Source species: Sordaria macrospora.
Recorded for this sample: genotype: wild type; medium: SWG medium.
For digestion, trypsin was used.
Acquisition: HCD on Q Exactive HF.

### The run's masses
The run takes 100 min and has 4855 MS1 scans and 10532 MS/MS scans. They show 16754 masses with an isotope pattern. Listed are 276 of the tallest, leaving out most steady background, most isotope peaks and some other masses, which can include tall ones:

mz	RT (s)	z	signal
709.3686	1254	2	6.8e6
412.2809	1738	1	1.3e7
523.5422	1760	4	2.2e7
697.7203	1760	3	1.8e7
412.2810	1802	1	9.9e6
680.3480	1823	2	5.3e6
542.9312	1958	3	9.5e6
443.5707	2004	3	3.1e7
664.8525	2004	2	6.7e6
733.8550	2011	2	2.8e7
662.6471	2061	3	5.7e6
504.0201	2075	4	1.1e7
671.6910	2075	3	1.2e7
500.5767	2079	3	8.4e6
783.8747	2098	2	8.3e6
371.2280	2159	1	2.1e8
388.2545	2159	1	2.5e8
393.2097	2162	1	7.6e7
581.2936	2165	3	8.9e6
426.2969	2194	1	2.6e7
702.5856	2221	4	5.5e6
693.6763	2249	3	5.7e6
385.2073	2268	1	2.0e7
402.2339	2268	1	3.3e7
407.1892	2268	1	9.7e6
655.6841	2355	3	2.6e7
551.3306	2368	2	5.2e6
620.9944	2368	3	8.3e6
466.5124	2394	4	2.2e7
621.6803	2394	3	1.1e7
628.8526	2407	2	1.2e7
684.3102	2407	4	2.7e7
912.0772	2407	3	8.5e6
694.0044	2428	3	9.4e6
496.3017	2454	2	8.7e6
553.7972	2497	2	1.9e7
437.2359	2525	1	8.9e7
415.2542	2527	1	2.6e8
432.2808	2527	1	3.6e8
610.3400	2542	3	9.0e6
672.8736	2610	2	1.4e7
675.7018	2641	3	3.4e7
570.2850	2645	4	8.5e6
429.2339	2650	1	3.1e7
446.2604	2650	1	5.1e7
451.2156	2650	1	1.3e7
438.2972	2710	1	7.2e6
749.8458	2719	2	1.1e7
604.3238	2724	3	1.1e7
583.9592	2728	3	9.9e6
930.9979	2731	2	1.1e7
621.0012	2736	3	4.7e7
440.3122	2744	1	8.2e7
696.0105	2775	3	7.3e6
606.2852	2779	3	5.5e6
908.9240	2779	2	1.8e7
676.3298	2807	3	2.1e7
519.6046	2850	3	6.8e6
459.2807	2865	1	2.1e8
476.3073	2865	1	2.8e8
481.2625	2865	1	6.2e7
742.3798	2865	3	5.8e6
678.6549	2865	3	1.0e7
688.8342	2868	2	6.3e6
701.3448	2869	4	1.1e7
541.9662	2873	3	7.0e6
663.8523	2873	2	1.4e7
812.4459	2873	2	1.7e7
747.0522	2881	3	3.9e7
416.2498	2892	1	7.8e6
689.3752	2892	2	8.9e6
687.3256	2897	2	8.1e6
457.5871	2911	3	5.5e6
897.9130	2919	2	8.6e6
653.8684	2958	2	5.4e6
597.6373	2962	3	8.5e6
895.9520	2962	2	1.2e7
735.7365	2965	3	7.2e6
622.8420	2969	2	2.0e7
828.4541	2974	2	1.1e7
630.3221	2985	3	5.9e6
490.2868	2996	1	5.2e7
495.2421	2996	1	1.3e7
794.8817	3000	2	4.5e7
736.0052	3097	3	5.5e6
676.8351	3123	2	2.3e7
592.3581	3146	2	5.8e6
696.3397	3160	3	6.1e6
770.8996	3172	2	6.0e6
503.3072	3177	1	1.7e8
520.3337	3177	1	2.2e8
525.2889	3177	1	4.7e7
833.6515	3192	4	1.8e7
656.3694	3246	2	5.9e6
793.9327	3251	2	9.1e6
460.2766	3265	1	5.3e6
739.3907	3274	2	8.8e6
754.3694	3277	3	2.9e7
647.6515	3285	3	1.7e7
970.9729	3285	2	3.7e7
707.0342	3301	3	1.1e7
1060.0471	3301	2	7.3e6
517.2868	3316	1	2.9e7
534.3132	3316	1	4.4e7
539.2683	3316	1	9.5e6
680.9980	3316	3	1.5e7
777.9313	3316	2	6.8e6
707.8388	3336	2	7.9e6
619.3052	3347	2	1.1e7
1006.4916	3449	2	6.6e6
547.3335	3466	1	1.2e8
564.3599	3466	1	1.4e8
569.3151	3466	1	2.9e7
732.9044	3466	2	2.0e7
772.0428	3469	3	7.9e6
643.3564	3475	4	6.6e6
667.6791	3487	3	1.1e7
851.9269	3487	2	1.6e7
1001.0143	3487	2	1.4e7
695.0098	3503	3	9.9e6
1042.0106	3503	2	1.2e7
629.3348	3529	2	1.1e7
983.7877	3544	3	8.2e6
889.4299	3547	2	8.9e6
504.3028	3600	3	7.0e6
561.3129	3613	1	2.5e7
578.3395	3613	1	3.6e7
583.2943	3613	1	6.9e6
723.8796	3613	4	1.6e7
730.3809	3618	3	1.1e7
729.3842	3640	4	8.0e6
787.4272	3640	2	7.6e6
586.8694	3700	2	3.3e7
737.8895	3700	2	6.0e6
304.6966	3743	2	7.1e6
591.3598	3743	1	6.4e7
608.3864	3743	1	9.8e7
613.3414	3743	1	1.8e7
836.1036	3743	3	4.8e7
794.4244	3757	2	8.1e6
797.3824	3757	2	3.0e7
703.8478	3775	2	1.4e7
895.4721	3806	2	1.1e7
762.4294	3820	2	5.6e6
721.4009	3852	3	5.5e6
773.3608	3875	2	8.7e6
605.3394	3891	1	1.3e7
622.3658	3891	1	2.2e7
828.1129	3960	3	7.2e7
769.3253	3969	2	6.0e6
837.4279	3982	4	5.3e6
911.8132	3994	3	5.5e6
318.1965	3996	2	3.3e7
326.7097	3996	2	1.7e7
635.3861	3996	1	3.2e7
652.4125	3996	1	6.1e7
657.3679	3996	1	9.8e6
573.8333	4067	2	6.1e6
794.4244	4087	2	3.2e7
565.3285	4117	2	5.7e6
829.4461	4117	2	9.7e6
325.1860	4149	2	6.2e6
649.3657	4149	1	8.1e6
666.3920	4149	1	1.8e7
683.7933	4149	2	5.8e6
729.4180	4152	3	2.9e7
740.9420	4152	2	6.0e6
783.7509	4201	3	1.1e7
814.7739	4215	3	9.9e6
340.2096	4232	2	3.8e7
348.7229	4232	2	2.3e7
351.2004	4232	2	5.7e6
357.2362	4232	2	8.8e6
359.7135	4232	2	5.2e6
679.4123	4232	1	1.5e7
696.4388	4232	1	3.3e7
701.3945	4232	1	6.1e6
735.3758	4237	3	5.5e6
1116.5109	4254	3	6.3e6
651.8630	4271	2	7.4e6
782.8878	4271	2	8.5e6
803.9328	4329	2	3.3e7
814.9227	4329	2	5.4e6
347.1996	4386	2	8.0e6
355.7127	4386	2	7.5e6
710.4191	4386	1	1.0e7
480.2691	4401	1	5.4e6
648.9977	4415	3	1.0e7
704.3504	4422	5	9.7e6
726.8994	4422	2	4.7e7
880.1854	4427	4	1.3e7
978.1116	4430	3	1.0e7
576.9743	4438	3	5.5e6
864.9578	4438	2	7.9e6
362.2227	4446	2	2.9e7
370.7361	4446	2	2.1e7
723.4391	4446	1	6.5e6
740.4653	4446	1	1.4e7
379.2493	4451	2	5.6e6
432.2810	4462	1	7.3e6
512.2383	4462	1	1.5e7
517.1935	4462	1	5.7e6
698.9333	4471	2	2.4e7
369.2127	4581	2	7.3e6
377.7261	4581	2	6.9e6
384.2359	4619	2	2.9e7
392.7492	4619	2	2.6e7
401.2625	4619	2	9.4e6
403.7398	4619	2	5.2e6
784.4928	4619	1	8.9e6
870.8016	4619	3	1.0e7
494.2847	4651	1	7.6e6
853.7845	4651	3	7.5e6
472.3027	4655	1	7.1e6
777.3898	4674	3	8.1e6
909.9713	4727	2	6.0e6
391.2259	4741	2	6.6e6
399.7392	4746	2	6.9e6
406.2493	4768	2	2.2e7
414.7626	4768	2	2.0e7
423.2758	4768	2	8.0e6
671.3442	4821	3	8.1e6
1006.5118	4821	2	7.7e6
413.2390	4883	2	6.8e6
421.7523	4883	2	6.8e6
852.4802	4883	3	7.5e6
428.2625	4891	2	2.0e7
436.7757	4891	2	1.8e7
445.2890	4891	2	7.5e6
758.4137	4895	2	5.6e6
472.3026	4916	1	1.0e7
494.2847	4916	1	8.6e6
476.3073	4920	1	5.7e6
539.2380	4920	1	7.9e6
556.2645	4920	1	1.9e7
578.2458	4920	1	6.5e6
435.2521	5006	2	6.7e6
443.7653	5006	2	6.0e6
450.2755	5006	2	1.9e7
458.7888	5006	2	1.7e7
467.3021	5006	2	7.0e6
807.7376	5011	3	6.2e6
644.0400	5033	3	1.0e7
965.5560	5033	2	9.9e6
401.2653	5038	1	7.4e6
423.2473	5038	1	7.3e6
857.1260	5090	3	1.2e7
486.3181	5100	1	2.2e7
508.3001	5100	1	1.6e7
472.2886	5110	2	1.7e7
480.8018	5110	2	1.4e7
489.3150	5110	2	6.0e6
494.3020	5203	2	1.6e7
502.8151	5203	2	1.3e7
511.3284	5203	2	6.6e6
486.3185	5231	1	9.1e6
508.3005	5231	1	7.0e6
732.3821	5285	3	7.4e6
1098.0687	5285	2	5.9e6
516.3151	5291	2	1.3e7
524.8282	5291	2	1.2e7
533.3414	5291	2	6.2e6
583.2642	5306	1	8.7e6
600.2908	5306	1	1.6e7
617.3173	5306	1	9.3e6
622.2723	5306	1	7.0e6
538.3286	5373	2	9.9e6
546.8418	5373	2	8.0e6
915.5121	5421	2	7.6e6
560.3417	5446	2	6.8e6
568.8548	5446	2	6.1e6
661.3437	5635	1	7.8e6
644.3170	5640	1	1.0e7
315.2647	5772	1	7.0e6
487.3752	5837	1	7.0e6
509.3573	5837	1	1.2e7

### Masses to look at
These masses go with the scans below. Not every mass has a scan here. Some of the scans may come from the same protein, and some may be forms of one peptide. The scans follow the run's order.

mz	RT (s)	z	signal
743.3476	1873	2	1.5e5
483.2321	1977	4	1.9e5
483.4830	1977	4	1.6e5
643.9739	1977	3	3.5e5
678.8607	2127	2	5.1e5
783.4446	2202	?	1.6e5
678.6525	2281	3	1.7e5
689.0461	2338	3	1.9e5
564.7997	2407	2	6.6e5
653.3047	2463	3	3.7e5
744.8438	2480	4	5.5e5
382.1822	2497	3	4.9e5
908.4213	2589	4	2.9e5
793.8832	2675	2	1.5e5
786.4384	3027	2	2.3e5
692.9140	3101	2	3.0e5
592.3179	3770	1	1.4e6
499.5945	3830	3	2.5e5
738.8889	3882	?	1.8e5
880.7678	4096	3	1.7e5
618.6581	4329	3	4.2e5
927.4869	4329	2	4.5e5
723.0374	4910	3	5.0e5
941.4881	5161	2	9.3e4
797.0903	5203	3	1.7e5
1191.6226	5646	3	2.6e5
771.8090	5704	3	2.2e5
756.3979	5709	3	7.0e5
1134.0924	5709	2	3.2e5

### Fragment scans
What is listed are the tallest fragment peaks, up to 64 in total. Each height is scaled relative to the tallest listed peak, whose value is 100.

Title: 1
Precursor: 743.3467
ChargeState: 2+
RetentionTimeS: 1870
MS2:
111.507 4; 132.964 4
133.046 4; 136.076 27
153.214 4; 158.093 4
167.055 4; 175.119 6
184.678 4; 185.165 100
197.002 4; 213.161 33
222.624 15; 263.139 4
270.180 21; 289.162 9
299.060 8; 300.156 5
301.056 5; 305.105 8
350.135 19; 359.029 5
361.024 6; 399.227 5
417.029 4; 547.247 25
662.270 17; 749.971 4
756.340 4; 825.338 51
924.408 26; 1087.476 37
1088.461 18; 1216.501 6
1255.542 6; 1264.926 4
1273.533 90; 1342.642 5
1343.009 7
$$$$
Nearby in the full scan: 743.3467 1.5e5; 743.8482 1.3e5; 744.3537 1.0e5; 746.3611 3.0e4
Best candidate: VIGEYVYDEEGGR
ID confidence: confident, 99%
Fragment assignments: 136.076 (immonium Y), 158.093 (y1-NH3), 175.119 (y1), 185.165 (a2), 213.161 (b2), 263.139 (internal-YV), 270.180 (b3), 289.162 (y3), 300.156 (internal-IGE), 350.135 (internal-GEY), 399.227 (b4), 547.247 (y5), 662.270 (y6), 825.338 (y7), 924.408 (y8), 1087.476 (y9), 1216.501 (y10), 1255.542 (y11-H2O), 1273.533 (y11)

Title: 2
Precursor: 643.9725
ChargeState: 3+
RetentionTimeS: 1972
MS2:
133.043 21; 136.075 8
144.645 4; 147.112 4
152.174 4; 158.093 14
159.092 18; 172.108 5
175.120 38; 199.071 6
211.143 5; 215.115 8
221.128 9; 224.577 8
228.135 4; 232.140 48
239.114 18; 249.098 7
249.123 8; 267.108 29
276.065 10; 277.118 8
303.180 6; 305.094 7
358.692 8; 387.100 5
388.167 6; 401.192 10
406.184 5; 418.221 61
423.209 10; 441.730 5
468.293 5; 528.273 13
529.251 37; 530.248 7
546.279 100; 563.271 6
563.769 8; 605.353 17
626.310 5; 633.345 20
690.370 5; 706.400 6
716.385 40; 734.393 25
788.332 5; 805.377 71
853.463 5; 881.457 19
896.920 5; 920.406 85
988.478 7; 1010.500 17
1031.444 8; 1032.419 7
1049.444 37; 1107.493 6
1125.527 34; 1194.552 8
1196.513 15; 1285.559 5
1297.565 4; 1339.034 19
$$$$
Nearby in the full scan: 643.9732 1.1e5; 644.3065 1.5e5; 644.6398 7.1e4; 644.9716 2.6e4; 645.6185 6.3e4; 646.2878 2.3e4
Best candidate: HERPLTFEDC[Carbamidomethyl]VQWGR
ID confidence: confident, 99%
Fragment assignments: 133.043 (immonium C(cam)), 158.093 (y1-NH3), 159.092 (immonium W), 175.120 (y1), 211.143 (internal-PL), 215.115 (y2-NH3), 221.128 (internal-TF-CO), 228.135 (internal-VQ), 232.140 (y2), 239.114 (a2), 249.098 (b2-H2O), 249.123 (internal-TF), 267.108 (b2), 276.065 (internal-DC[Carbamidomethyl]), 277.118 (internal-FE), 358.692 (b6-H2O++), 401.192 (y3-NH3), 406.184 (b3-NH3), 418.221 (y3), 423.209 (b3), 468.293 (internal-RPLT), 529.251 (y4-NH3), 546.279 (y4), 563.271 (b9++), 563.769 (b9++ isotope), 605.353 (a5), 633.345 (b5), 706.400 (a6), 716.385 (b6-H2O), 734.393 (b6), 805.377 (y6), 853.463 (a7), 881.457 (b7), 896.920 (y14++), 920.406 (y7), 1010.500 (b8), 1031.444 (y8-H2O), 1032.419 (y8-NH3), 1049.444 (y8), 1125.527 (b9), 1196.513 (y9), 1285.559 (b10), 1297.565 (y10)

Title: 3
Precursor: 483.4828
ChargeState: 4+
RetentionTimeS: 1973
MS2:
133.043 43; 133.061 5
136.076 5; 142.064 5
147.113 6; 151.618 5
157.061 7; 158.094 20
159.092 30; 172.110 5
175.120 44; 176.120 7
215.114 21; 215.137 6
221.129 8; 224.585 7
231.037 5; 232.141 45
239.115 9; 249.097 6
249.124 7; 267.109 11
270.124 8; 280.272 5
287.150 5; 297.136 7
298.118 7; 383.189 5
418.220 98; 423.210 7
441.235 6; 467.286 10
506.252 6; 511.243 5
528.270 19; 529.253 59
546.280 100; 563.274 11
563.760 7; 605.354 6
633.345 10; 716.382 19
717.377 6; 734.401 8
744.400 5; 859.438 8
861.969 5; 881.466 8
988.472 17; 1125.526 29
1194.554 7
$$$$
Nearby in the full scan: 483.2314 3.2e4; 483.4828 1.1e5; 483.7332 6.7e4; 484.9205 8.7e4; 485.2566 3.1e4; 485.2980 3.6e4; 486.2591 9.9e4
Best candidate: HERPLTFEDC[Carbamidomethyl]VQWGR with an M+1 precursor
ID confidence: confident, 99%
Fragment assignments: 133.043 (immonium C(cam)), 158.094 (y1-NH3), 159.092 (immonium W), 175.120 (y1), 215.114 (y2-NH3), 221.129 (internal-TF-CO), 232.141 (y2), 239.115 (a2), 249.097 (b2-H2O), 249.124 (internal-TF), 267.109 (b2), 418.220 (y3), 423.210 (b3), 441.235 (b7++), 528.270 (y4-H2O), 529.253 (y4-NH3), 546.280 (y4), 563.274 (b9++), 605.354 (a5), 633.345 (b5), 716.382 (b6-H2O), 717.377 (b6-NH3), 734.401 (b6), 881.466 (b7), 1125.526 (b9)

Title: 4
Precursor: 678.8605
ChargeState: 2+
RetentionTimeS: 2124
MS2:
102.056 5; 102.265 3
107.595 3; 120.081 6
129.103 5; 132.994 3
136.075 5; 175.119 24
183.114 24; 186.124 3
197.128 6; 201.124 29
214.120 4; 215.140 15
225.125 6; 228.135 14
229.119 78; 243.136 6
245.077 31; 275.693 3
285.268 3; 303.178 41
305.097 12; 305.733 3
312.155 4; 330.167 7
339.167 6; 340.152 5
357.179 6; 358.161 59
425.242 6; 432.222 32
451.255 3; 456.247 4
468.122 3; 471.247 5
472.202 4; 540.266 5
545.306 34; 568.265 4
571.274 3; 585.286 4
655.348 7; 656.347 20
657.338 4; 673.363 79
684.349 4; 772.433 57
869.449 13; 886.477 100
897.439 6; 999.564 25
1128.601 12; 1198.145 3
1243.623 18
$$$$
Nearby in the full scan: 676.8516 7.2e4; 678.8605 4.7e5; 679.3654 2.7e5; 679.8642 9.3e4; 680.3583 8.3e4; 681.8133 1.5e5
Best candidate: LDELNVQIEQR
ID confidence: confident, 99%
Fragment assignments: 102.056 (immonium E), 175.119 (y1), 186.124 (internal-NV-CO), 201.124 (a2), 214.120 (internal-NV), 215.140 (internal-EL-CO), 225.125 (internal-EL-H2O), 228.135 (internal-LN), 229.119 (b2), 243.136 (internal-EL), 245.077 (internal-DE), 303.178 (y2), 330.167 (a3), 339.167 (internal-ELN-H2O), 340.152 (b3-H2O), 357.179 (internal-ELN), 358.161 (b3), 432.222 (y3), 456.247 (internal-ELNV), 471.247 (b4), 472.202 (internal-DELN), 545.306 (y4), 568.265 (b5-NH3), 585.286 (b5), 655.348 (y5-H2O), 673.363 (y5), 772.433 (y6), 869.449 (y7-NH3), 886.477 (y7), 999.564 (y8), 1128.601 (y9), 1243.623 (y10)

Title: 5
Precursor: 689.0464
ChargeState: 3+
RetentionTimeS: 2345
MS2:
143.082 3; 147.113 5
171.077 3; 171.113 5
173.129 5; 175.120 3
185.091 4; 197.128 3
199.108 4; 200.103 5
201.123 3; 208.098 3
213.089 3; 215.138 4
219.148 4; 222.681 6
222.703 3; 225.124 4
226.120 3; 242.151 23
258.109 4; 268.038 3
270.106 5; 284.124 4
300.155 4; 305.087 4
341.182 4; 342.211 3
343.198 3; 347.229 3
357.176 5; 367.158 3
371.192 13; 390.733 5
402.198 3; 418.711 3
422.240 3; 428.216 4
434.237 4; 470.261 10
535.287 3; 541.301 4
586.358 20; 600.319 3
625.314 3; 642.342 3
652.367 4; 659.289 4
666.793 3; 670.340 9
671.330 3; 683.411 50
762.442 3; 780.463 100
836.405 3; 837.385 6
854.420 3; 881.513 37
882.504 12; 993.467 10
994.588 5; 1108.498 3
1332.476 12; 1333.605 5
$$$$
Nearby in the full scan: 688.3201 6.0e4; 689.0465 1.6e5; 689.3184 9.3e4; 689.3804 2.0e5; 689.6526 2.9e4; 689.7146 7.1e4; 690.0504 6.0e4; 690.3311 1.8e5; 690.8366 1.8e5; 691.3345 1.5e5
Best candidate: IQEVAETTAQITPPPAATVK
ID confidence: confident, 99%
Fragment assignments: 143.082 (internal-AA), 147.113 (y1), 171.113 (internal-VA), 197.128 (internal-IT-H2O), 199.108 (internal-TP), 200.103 (internal-AQ), 201.123 (y4-NH3++), 215.138 (internal-IT), 225.124 (b2-NH3), 242.151 (b2), 258.109 (internal-QE), 300.155 (internal-EVA), 341.182 (internal-PAAT), 342.211 (y7++), 343.198 (a3), 347.229 (y3), 357.176 (internal-QEV), 371.192 (b3), 390.733 (y8++), 402.198 (internal-TTAQ), 428.216 (internal-QEVA), 434.237 (internal-PPPAA), 470.261 (b4), 535.287 (internal-PPPAAT), 541.301 (b5), 586.358 (y6), 642.342 (a6), 670.340 (b6), 683.411 (y7), 762.442 (y8-H2O), 780.463 (y8), 854.420 (b8-H2O), 881.513 (y9), 994.588 (y10)

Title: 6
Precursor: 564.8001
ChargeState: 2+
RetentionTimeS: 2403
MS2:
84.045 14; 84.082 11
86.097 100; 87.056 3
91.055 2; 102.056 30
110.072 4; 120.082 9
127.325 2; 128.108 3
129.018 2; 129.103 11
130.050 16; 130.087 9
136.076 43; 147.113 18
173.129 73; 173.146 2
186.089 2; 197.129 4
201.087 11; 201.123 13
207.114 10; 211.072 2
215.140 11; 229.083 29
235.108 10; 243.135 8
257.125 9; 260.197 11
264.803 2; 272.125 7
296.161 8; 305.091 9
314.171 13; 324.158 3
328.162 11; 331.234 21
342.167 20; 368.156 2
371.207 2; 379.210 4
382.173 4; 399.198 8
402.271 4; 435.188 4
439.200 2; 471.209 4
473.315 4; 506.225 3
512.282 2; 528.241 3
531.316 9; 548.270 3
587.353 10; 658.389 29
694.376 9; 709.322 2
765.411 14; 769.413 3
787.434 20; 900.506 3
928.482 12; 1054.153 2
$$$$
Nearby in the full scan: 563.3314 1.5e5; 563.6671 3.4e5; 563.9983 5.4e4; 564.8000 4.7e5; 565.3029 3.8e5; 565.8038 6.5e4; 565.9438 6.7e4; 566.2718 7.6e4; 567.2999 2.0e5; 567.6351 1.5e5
Best candidate: SIYAYAEALK
ID confidence: confident, 98%
Fragment assignments: 84.045 (immonium E-H2O), 84.082 (immonium K-NH3), 86.097 (immonium L/I), 102.056 (immonium E), 129.103 (y1-H2O), 130.087 (y1-NH3), 136.076 (immonium Y), 147.113 (y1), 173.129 (a2), 201.087 (internal-AE), 201.123 (b2), 207.114 (internal-YA-CO), 235.108 (internal-YA), 260.197 (y2), 272.125 (internal-AEA), 296.161 (internal-EAL-H2O), 314.171 (internal-EAL), 331.234 (y3), 435.188 (internal-AYAE), 512.282 (y9-H2O++), 531.316 (y5), 694.376 (y6), 765.411 (y7), 928.482 (y8)

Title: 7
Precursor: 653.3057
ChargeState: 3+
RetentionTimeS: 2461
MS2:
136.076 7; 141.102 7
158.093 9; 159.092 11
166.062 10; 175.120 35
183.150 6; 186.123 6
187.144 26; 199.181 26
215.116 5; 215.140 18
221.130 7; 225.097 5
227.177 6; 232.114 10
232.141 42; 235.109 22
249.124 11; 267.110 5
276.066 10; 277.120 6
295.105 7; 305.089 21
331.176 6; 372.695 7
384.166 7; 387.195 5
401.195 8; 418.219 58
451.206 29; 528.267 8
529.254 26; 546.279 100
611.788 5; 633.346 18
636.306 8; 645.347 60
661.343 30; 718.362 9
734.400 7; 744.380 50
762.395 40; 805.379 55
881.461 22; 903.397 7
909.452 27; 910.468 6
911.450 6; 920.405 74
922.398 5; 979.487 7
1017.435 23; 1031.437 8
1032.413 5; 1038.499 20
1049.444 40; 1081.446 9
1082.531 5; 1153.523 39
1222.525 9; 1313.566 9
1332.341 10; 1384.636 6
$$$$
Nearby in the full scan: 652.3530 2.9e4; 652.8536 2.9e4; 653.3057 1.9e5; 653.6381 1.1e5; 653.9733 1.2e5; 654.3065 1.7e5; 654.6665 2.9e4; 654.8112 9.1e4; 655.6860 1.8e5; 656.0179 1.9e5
Compared with scan 2, this peptide measures about 28.00 Da heavier. Shared peaks include that scan's y1, y2, y3, y4, y6, y7 and y8. Moved by the same mass: that scan's b2 to 295.105, b3 to 451.206, b5 to 661.343, b6 to 762.395, b7 to 909.452.
Best candidate: [Formyl]-HERPLTFEDC[Carbamidomethyl]VQWGR
ID confidence: fairly confident, 90%
Fragment assignments: 158.093 (y1-NH3), 159.092 (immonium W), 166.062 (b1), 175.120 (y1), 187.144 (internal-LT-CO), 215.116 (y2-NH3), 215.140 (internal-LT), 221.130 (internal-TF-CO), 232.141 (y2), 249.124 (internal-TF), 267.110 (a2), 276.066 (internal-DC[Carbamidomethyl]), 277.120 (internal-FE), 295.105 (b2), 331.176 (b5++), 372.695 (b6-H2O++), 401.195 (y3-NH3), 418.219 (y3), 451.206 (b3), 528.267 (y4-H2O), 529.254 (y4-NH3), 546.279 (y4), 633.346 (a5), 645.347 (y5), 661.343 (b5), 734.400 (a6), 744.380 (b6-H2O), 762.395 (b6), 805.379 (y6), 881.461 (a7), 909.452 (b7), 920.405 (y7), 1031.437 (y8-H2O), 1032.413 (y8-NH3), 1038.499 (b8), 1049.444 (y8), 1153.523 (b9), 1313.566 (b10)

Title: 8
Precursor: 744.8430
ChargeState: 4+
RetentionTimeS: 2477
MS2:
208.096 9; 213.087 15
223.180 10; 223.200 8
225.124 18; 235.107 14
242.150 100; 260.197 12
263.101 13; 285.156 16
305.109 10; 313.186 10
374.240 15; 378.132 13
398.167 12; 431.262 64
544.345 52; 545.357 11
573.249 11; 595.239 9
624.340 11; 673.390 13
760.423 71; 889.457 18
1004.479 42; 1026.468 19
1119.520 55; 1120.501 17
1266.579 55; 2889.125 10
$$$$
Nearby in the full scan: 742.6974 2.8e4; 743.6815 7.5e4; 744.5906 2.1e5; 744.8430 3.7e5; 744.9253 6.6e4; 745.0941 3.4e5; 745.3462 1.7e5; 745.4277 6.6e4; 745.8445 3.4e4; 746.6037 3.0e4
Best candidate: IQADEKEPDPNADNTAFDDESELGNLK with an M+1 precursor
ID confidence: fairly confident, 90%
Runners-up: IQADEKEPDPNADN[Deamidated]TAFDDESELGNLK, doubtful, 5%
Fragment assignments under the best match: 213.087 (internal-PD), 225.124 (b2-NH3), 235.107 (internal-FD-CO), 242.150 (b2), 260.197 (y2), 263.101 (internal-FD), 285.156 (internal-LGN), 313.186 (b3), 374.240 (y3), 378.132 (internal-FDD), 398.167 (internal-DPNA), 431.262 (y4), 544.345 (y5), 673.390 (y6), 760.423 (y7), 889.457 (y8), 1004.479 (y9), 1026.468 (b9), 1119.520 (y10), 1266.579 (y11)

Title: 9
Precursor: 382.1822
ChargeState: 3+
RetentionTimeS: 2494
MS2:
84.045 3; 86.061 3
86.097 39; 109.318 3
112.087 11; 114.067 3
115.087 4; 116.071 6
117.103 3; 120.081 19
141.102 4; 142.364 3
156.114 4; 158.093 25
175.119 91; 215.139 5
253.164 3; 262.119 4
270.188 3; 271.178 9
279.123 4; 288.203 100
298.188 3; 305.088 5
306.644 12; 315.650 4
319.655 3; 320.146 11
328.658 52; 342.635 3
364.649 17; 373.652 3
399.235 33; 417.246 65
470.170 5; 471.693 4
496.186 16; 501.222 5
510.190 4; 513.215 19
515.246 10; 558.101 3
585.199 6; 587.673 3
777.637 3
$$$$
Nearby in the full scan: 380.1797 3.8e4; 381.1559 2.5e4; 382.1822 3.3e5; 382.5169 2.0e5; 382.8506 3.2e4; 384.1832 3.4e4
Best candidate: SSSATYMELR
ID confidence: fairly confident, 90%
Fragment assignments: 84.045 (immonium E-H2O), 86.097 (immonium L/I), 112.087 (immonium R-NH3), 158.093 (y1-NH3), 175.119 (y1), 271.178 (y2-NH3), 288.203 (y2), 399.235 (y3-H2O), 417.246 (y3)

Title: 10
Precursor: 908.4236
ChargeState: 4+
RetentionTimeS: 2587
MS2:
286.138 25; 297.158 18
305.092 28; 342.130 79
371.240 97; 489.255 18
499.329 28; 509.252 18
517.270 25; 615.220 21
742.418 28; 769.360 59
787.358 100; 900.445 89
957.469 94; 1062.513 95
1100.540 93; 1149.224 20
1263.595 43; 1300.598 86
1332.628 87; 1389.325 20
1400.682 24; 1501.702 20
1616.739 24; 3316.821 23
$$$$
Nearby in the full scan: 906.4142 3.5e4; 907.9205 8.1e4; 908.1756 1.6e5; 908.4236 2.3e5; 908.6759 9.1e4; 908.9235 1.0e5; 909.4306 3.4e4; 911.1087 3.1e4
Best candidate: IPAQEM[Oxidation]TIGLDDPEDGTDVNTHYGWDNEKPVR with an M+2 precursor
ID confidence: tentative, 60%
Runners-up: IPAQEM[Oxidation]TIGLDDPEDGTDVN[Deamidated]THYGWDNEKPVR with an M+1 precursor, doubtful, 30%
Fragment assignments under the best match: 286.138 (internal-GLD), 342.130 (internal-DPE), 371.240 (y3), 499.329 (y4), 615.220 (internal-PEDGTD), 742.418 (y6), 769.360 (b7-H2O), 787.358 (b7), 900.445 (b8), 957.469 (b9), 1100.540 (y9), 1263.595 (y10), 1300.598 (b12), 1400.682 (y11), 1501.702 (y12)

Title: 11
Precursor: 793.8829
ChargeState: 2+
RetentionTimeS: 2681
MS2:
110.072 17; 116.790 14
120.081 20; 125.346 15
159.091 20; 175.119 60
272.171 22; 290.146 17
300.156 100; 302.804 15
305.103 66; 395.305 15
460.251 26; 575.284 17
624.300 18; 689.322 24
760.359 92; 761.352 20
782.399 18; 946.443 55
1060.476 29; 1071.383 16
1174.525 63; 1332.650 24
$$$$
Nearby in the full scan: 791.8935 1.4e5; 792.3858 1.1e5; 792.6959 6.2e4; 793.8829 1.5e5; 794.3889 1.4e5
Best candidate: IADLNNWANDAVDR
ID confidence: confident, 99%
Fragment assignments: 159.091 (immonium W), 175.119 (y1), 290.146 (y2), 300.156 (b3), 460.251 (y4), 575.284 (y5), 624.300 (b6-NH3), 689.322 (y6), 760.359 (y7), 946.443 (y8), 1060.476 (y9), 1174.525 (y10)

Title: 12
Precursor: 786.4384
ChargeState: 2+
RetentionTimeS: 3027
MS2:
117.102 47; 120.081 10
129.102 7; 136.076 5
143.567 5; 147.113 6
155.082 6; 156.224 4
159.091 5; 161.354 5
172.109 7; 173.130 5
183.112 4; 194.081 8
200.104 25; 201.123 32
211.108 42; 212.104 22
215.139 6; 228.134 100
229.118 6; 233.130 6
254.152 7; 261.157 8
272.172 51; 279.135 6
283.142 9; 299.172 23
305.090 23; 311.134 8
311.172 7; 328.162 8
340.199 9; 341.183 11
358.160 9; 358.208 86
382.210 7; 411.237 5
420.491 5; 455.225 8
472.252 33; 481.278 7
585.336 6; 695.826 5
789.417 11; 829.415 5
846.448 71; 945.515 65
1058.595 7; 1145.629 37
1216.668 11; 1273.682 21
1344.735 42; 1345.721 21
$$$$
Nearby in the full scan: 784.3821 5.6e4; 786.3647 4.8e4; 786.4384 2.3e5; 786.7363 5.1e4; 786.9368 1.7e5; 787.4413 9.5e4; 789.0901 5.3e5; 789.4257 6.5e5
Best candidate: VQAGASIVGGFLNPNK
ID confidence: fairly confident, 90%
Fragment assignments: 120.081 (immonium F), 129.102 (y1-H2O), 147.113 (y1), 172.109 (internal-QA-CO), 173.130 (internal-SI-CO), 183.112 (internal-SI-H2O), 200.104 (internal-QA), 201.123 (internal-SI), 211.108 (b2-NH3), 212.104 (internal-NP), 228.134 (b2), 261.157 (y2), 299.172 (b3), 328.162 (internal-QAGA), 340.199 (y3-H2O), 341.183 (y3-NH3), 358.208 (y3), 455.225 (y4-NH3), 472.252 (y4), 585.336 (y5), 789.417 (y7), 829.415 (y8-NH3), 846.448 (y8), 945.515 (y9), 1058.595 (y10), 1145.629 (y11), 1216.668 (y12), 1273.682 (y13), 1344.735 (y14)

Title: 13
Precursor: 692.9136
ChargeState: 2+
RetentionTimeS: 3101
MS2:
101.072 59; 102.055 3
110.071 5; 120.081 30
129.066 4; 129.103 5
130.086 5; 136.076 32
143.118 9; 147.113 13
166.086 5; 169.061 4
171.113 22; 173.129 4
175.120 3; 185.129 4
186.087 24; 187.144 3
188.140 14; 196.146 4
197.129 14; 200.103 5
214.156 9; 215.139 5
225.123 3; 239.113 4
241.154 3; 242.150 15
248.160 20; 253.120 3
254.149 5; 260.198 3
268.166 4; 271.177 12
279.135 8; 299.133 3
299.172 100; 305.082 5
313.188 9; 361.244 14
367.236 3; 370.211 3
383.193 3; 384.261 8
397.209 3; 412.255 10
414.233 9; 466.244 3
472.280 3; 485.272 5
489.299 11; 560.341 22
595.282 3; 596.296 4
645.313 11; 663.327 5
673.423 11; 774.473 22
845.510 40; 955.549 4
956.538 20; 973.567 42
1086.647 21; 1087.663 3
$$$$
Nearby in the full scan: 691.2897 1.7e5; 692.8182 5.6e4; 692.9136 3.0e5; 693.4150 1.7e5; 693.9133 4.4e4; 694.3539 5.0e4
Best candidate: LGQIQATLAQLTK
ID confidence: confident, 99%
Fragment assignments: 101.072 (immonium Q), 129.103 (y1-H2O), 130.086 (y1-NH3), 143.118 (a2), 147.113 (y1), 171.113 (b2), 185.129 (internal-LA), 186.087 (internal-GQ), 187.144 (internal-TL-CO), 197.129 (internal-TL-H2O), 200.103 (internal-QA), 214.156 (internal-QI-CO), 215.139 (internal-TL), 242.150 (internal-QI), 248.160 (y2), 271.177 (a3), 299.172 (b3), 313.188 (internal-IQA), 361.244 (y3), 370.211 (internal-QIQ), 384.261 (a4), 412.255 (b4), 414.233 (internal-IQAT), 472.280 (y4-NH3), 489.299 (y4), 560.341 (y5), 673.423 (y6), 774.473 (y7), 845.510 (y8), 955.549 (y9-H2O), 956.538 (y9-NH3), 973.567 (y9), 1086.647 (y10)

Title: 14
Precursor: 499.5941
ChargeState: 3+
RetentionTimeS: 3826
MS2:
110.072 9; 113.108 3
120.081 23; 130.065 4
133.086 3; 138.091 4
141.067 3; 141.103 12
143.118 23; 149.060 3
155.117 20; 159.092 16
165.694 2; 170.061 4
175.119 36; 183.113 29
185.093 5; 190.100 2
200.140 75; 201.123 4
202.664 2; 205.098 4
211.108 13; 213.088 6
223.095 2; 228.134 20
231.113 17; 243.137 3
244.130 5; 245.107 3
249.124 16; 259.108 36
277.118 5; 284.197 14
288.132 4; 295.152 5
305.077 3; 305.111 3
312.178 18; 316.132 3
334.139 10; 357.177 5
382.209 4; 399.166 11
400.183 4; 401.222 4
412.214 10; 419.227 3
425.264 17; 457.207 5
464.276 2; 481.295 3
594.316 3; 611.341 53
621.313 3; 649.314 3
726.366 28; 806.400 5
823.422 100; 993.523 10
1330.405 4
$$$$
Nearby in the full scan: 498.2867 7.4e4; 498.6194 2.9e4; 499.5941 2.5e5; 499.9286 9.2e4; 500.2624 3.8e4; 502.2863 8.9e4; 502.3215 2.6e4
Best candidate: NLEFGIPDWLHR
ID confidence: confident, 99%
Fragment assignments: 110.072 (immonium H), 120.081 (immonium F), 159.092 (immonium W), 175.119 (y1), 185.093 (internal-PD-CO), 200.140 (a2), 205.098 (internal-FG), 211.108 (b2-NH3), 213.088 (internal-PD), 228.134 (b2), 249.124 (internal-EF-CO), 259.108 (internal-EF-H2O), 277.118 (internal-EF), 295.152 (y2-NH3), 312.178 (y2), 316.132 (internal-EFG-H2O), 334.139 (internal-EFG), 357.177 (b3), 399.166 (internal-PDW), 412.214 (y6++), 425.264 (y3), 594.316 (y4-NH3), 611.341 (y4), 649.314 (internal-PDWLH), 726.366 (y5), 806.400 (y6-NH3), 823.422 (y6), 993.523 (y8)

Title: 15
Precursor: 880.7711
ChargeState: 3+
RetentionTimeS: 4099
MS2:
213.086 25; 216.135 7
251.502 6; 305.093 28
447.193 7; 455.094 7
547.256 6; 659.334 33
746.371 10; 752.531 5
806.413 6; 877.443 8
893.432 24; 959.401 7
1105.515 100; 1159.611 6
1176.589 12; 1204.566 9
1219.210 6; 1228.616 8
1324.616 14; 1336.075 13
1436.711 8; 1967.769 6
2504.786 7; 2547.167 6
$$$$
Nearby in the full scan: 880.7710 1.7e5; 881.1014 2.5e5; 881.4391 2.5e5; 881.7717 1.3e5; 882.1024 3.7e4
Best candidate: SKADYLQALEGM[Oxidation]IVPDFSPDSNVK
ID confidence: fairly confident, 90%
Fragment assignments: 213.086 (internal-PD), 216.135 (b2), 447.193 (internal-LEGM[Oxidation]), 547.256 (b5-H2O), 659.334 (y6), 746.371 (y7), 806.413 (b7), 877.443 (b8), 893.432 (y8), 1105.515 (y10), 1176.589 (b11), 1204.566 (y11), 1436.711 (b13)

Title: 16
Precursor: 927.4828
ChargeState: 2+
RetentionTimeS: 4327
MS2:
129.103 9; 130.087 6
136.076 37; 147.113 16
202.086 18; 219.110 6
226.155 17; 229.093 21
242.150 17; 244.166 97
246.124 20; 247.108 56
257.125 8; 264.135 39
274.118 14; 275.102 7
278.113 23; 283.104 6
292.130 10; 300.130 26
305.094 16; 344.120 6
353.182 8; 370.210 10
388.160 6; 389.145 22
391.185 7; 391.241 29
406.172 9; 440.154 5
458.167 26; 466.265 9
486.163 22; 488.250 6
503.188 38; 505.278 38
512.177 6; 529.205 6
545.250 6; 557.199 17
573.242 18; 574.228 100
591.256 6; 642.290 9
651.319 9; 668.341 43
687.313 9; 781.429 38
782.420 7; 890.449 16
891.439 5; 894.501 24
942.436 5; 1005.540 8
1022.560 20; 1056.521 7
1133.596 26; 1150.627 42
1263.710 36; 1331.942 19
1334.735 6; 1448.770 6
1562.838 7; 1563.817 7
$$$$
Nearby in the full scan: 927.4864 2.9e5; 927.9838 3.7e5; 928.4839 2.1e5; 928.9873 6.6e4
Best candidate: QYNNAIQQLLYNFPK
ID confidence: confident, 99%
Fragment assignments: 129.103 (y1-H2O), 130.087 (y1-NH3), 136.076 (immonium Y), 147.113 (y1), 226.155 (y2-H2O), 229.093 (internal-NN), 242.150 (internal-IQ), 244.166 (y2), 257.125 (internal-QQ), 264.135 (a2), 274.118 (b2-H2O), 275.102 (b2-NH3), 278.113 (internal-YN), 292.130 (b2), 300.130 (internal-NNA), 370.210 (internal-IQQ), 388.160 (b3-H2O), 389.145 (b3-NH3), 391.241 (y3), 406.172 (b3), 488.250 (y4-NH3), 503.188 (b4-NH3), 505.278 (y4), 573.242 (b5-H2O), 574.228 (b5-NH3), 591.256 (b5), 651.319 (y5-NH3), 668.341 (y5), 687.313 (b6-NH3), 781.429 (y6), 894.501 (y7), 942.436 (b8-H2O), 1005.540 (y8-NH3), 1022.560 (y8), 1056.521 (b9-NH3), 1133.596 (y9-NH3), 1150.627 (y9), 1263.710 (y10), 1334.735 (y11), 1448.770 (y12), 1562.838 (y13)

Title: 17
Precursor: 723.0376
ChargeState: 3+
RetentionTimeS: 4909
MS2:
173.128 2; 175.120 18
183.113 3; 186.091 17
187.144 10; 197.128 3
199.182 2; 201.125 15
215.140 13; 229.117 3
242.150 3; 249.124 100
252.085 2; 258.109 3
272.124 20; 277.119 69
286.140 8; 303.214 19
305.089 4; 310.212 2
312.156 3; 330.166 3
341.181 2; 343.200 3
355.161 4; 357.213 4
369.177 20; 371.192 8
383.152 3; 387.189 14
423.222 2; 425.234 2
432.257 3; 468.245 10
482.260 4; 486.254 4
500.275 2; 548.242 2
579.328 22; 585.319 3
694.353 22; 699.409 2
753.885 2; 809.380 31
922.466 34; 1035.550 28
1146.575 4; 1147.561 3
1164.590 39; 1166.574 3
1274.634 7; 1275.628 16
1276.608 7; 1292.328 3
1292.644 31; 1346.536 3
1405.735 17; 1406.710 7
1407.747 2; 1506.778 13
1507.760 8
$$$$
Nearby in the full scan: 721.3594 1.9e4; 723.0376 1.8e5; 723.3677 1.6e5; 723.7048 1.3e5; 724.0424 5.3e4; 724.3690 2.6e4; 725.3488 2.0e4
Best candidate: FEVGDITLQELIDDFEKR
ID confidence: confident, 99%
Fragment assignments: 175.120 (y1), 187.144 (internal-IT-CO), 197.128 (internal-IT-H2O), 201.125 (internal-EV-CO), 215.140 (internal-IT), 229.117 (internal-EV), 242.150 (internal-LQ), 249.124 (a2), 258.109 (internal-QE), 272.124 (internal-VGD), 277.119 (b2), 286.140 (internal-EVG), 303.214 (y2), 312.156 (internal-DIT-H2O), 330.166 (internal-DIT), 343.200 (internal-TLQ), 371.192 (internal-LQE), 387.189 (internal-GDIT), 432.257 (y3), 548.242 (b5), 579.328 (y4), 694.353 (y5), 809.380 (y6), 922.466 (y7), 1035.550 (y8), 1146.575 (y9-H2O), 1147.561 (y9-NH3), 1164.590 (y9), 1274.634 (y10-H2O), 1275.628 (y10-NH3), 1292.644 (y10), 1405.735 (y11), 1506.778 (y12)

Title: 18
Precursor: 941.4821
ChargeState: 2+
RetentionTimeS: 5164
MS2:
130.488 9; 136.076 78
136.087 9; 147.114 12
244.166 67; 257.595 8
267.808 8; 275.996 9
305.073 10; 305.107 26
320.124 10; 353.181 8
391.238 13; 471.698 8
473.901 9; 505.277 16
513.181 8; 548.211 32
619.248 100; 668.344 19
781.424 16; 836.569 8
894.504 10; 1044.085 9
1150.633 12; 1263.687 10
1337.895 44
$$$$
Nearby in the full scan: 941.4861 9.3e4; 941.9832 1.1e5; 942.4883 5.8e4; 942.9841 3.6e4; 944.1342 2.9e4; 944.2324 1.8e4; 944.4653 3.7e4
Against scan 16, the neutral mass is about 28.00 Da heavier. Shared peaks include that scan's y2, y3, y4, y5, y6, y7, y9 and y10. Moved by the same mass: scan 16's b2 to 320.124, b5 to 619.248.
Best candidate: [Formyl]-QYNNAIQQLLYNFPK
ID confidence: fairly confident, 90%
Fragment assignments: 136.076 (immonium Y), 147.114 (y1), 244.166 (y2), 320.124 (b2), 391.238 (y3), 505.277 (y4), 548.211 (b4), 619.248 (b5), 668.344 (y5), 781.424 (y6), 894.504 (y7), 1150.633 (y9), 1263.687 (y10)

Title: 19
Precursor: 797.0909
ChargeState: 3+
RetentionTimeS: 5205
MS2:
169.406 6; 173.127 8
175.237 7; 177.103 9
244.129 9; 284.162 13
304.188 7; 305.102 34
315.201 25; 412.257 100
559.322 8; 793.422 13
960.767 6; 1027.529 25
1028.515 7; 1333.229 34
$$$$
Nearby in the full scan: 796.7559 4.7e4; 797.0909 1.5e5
Best candidate: GLSISM[Oxidation]LSSGVSLLYASFFPPAK with an M+1 precursor
ID confidence: tentative, 60%
Fragment assignments: 244.129 (internal-SGV), 315.201 (y3), 412.257 (y4), 559.322 (y5), 793.422 (y7), 1027.529 (y9)

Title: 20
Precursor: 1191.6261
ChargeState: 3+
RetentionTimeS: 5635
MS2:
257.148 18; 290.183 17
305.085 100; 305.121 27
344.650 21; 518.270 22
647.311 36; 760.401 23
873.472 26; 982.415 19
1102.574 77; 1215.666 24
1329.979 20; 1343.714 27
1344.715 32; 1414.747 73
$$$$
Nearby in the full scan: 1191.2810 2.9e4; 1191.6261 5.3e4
Best candidate: TTAPAQFPAAAAASSAVGSVEASLAQITQLLEQQSR with an M+2 precursor
ID confidence: tentative, 60%
Fragment assignments: 518.270 (y4), 647.311 (y5), 760.401 (y6), 873.472 (y7), 1102.574 (y9), 1215.666 (y10), 1343.714 (y11), 1344.715 (y11 isotope), 1414.747 (y12)

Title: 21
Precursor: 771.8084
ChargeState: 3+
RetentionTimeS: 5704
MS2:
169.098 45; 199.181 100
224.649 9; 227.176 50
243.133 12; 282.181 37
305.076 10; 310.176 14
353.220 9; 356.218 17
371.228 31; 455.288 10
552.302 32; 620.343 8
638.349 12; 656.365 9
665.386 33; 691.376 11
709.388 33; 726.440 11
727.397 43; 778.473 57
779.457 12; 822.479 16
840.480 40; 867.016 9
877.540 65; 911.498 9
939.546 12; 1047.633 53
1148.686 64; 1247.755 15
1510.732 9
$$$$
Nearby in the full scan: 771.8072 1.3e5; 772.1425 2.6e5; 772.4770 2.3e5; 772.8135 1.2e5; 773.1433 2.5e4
Best candidate: IIPAIATTTALVTGLVIIELYK
ID confidence: fairly confident, 90%
Fragment assignments: 169.098 (internal-PA), 199.181 (a2), 227.176 (b2), 243.133 (internal-IE), 282.181 (internal-IPA), 310.176 (y2), 353.220 (internal-PAIA), 356.218 (internal-IIE), 371.228 (internal-LVTG), 455.288 (internal-VIIE), 552.302 (y4), 665.386 (y5), 778.473 (y6), 877.540 (y7), 1047.633 (y9), 1148.686 (y10), 1247.755 (y11)

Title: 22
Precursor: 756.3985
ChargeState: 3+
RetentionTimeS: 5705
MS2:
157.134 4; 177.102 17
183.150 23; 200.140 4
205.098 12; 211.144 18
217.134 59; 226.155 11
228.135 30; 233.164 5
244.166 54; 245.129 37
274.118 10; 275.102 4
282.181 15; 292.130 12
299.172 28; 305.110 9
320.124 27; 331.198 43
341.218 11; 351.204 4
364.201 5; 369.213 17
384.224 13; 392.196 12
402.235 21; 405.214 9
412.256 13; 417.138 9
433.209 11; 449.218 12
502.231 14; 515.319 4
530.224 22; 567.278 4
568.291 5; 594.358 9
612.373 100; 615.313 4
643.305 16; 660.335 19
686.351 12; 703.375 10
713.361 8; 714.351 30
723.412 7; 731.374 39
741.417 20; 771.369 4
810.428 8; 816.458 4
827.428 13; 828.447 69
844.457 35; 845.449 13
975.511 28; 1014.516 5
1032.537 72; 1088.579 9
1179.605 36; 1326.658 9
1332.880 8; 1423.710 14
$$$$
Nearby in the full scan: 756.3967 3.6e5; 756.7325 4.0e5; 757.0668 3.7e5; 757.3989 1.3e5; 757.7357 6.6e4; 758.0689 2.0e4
Best candidate: N[Deamidated]GFINLALPFFGFSEPIASPK
ID confidence: fairly confident, 90%
Fragment assignments: 177.102 (internal-GF-CO), 183.150 (internal-LP-CO), 200.140 (internal-IN-CO), 205.098 (internal-GF), 211.144 (internal-LP), 217.134 (internal-PF-CO), 226.155 (y2-H2O), 228.135 (internal-IN), 244.166 (y2), 245.129 (internal-PF), 282.181 (internal-ALP), 292.130 (a3), 299.172 (internal-NLA), 320.124 (b3), 331.198 (y3), 341.218 (internal-INL), 369.213 (internal-PIAS), 384.224 (y4-H2O), 392.196 (internal-PFF), 402.235 (y4), 405.214 (a4), 412.256 (internal-INLA), 433.209 (b4), 449.218 (internal-PFFG), 515.319 (y5), 530.224 (b5-NH3), 594.358 (y6-H2O), 612.373 (y6), 643.305 (b6-NH3), 660.335 (b6), 703.375 (a7), 713.361 (b7-H2O), 714.351 (b7-NH3), 731.374 (b7), 741.417 (y7), 816.458 (a8), 827.428 (b8-NH3), 828.447 (y8), 844.457 (b8), 975.511 (y9), 1032.537 (y10), 1088.579 (b10), 1179.605 (y11)

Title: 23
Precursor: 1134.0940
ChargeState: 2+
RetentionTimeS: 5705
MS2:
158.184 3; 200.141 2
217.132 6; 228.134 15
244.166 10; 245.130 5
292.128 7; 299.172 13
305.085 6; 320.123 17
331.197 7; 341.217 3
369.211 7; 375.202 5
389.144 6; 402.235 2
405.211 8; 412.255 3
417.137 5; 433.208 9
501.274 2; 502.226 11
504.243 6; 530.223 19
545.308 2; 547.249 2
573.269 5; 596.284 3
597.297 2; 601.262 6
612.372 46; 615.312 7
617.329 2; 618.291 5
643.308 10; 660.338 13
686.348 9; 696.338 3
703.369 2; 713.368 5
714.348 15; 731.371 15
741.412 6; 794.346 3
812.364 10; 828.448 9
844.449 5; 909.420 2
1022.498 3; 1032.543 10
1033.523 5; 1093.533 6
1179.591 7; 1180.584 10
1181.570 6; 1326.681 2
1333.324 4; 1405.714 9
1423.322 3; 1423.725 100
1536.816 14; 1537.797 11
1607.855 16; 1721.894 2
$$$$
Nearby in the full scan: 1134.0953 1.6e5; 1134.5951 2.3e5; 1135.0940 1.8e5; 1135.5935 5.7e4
The same neutral mass as scan 22, at another charge and at about the same time. Recurring here: scan 22's y2, y3, y4, y6, y7, y8, y10 and y11.
Best candidate: N[Deamidated]GFINLALPFFGFSEPIASPK
ID confidence: fairly confident, 90%
Fragment assignments: 200.141 (internal-IN-CO), 217.132 (internal-PF-CO), 228.134 (internal-IN), 244.166 (y2), 245.130 (internal-PF), 292.128 (a3), 299.172 (internal-NLA), 320.123 (b3), 331.197 (y3), 341.217 (internal-INL), 369.211 (internal-PIAS), 375.202 (internal-FIN), 402.235 (y4), 405.211 (a4), 412.255 (internal-INLA), 433.208 (b4), 530.223 (b5-NH3), 547.249 (b5), 596.284 (internal-PFFGF), 612.372 (y6), 643.308 (b6-NH3), 660.338 (b6), 703.369 (y13-H2O++), 713.368 (b7-H2O), 714.348 (b7-NH3), 731.371 (b7), 741.412 (y7), 828.448 (y8), 844.449 (b8), 1032.543 (y10), 1179.591 (y11), 1326.681 (y12), 1405.714 (y13-H2O), 1423.725 (y13), 1536.816 (y14), 1607.855 (y15)

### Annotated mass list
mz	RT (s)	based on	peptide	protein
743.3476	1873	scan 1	VIGEYVYDEEGGR	Sulfatase-modifying factor enzyme domain-containing protein (A0A8S9A3S9)
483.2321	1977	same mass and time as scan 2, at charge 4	HERPLTFEDC[Carbamidomethyl]VQWGR	Ubiquitin-activating enzyme E1 1 (A0A8S9A3E3)
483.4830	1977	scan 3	HERPLTFEDC[Carbamidomethyl]VQWGR with an M+1 precursor	Ubiquitin-activating enzyme E1 1 (A0A8S9A3E3)
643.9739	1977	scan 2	HERPLTFEDC[Carbamidomethyl]VQWGR	Ubiquitin-activating enzyme E1 1 (A0A8S9A3E3)
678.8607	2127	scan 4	LDELNVQIEQR	Uncharacterized protein (A0A8S8ZNN9)
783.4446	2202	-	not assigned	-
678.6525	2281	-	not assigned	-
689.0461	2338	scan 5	IQEVAETTAQITPPPAATVK	Uncharacterized protein (A0A8S8ZV20)
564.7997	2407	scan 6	SIYAYAEALK	Sulfatase-modifying factor enzyme domain-containing protein (A0A8S9A3S9)
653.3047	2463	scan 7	[Formyl]-HERPLTFEDC[Carbamidomethyl]VQWGR	Ubiquitin-activating enzyme E1 1 (A0A8S9A3E3)
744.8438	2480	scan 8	IQADEKEPDPNADNTAFDDESELGNLK with an M+1 precursor	Ubiquitin-activating enzyme E1 1 (A0A8S9A3E3)
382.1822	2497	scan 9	SSSATYMELR	-
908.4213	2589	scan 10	IPAQEM[Oxidation]TIGLDDPEDGTDVNTHYGWDNEKPVR with an M+2 precursor (uncertain)	Sulfatase-modifying factor enzyme domain-containing protein (A0A8S9A3S9)
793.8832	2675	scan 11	IADLNNWANDAVDR	Uncharacterized protein (A0A8S8ZV20)
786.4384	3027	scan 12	VQAGASIVGGFLNPNK	Uncharacterized protein (A0A8S8ZV20)
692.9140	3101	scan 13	LGQIQATLAQLTK	Uncharacterized protein (A0A8S8ZV20)
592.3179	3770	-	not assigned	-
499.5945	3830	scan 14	NLEFGIPDWLHR	Uncharacterized protein (A0A8S8ZNN9)
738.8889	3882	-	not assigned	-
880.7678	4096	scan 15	SKADYLQALEGM[Oxidation]IVPDFSPDSNVK	Ubiquitin-activating enzyme E1 1 (A0A8S9A3E3)
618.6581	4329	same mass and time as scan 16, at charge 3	QYNNAIQQLLYNFPK	Ubiquitin-activating enzyme E1 1 (A0A8S9A3E3)
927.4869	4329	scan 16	QYNNAIQQLLYNFPK	Ubiquitin-activating enzyme E1 1 (A0A8S9A3E3)
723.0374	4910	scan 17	FEVGDITLQELIDDFEKR	Ubiquitin-activating enzyme E1 1 (A0A8S9A3E3)
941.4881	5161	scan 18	[Formyl]-QYNNAIQQLLYNFPK	Ubiquitin-activating enzyme E1 1 (A0A8S9A3E3)
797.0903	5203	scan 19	GLSISM[Oxidation]LSSGVSLLYASFFPPAK with an M+1 precursor (uncertain)	Ubiquitin-activating enzyme E1 1 (A0A8S9A3E3), if the peptide is right
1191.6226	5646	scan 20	TTAPAQFPAAAAASSAVGSVEASLAQITQLLEQQSR with an M+2 precursor (uncertain)	Coronin (A0A8S8ZN49), if the peptide is right
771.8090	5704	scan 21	IIPAIATTTALVTGLVIIELYK	Ubiquitin-activating enzyme E1 1 (A0A8S9A3E3)
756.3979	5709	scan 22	N[Deamidated]GFINLALPFFGFSEPIASPK	Ubiquitin-activating enzyme E1 1 (A0A8S9A3E3)
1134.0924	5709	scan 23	N[Deamidated]GFINLALPFFGFSEPIASPK	Ubiquitin-activating enzyme E1 1 (A0A8S9A3E3)

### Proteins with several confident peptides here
- Scans 1, 6 and 10: 3 peptides of Sulfatase-modifying factor enzyme domain-containing protein (SMACR_01803, A0A8S9A3S9). These scans cover residues 143-155, 421-452 and 566-575 of its 764 residues.
- Scans 2, 3, 7, 8, 15, 16, 17, 18, 21, 22 and 23: 7 peptides of Ubiquitin-activating enzyme E1 1 (SMACR_01774, A0A8S9A3E3). These scans cover residues 673-687, 693-707, 760-810, 870-891, 904-924 and 943-960 of its 1035 residues. Scan 19 may belong here too.
- Scans 4 and 14: 2 peptides of Uncharacterized protein (SMACR_07382, A0A8S8ZNN9). These scans cover residues 6-28 of its 481 residues.
- Scans 5, 11, 12 and 13: 4 peptides of Uncharacterized protein (SMACR_02176, A0A8S8ZV20). These scans cover residues 280-295, 525-537, 678-691 and 711-730 of its 764 residues.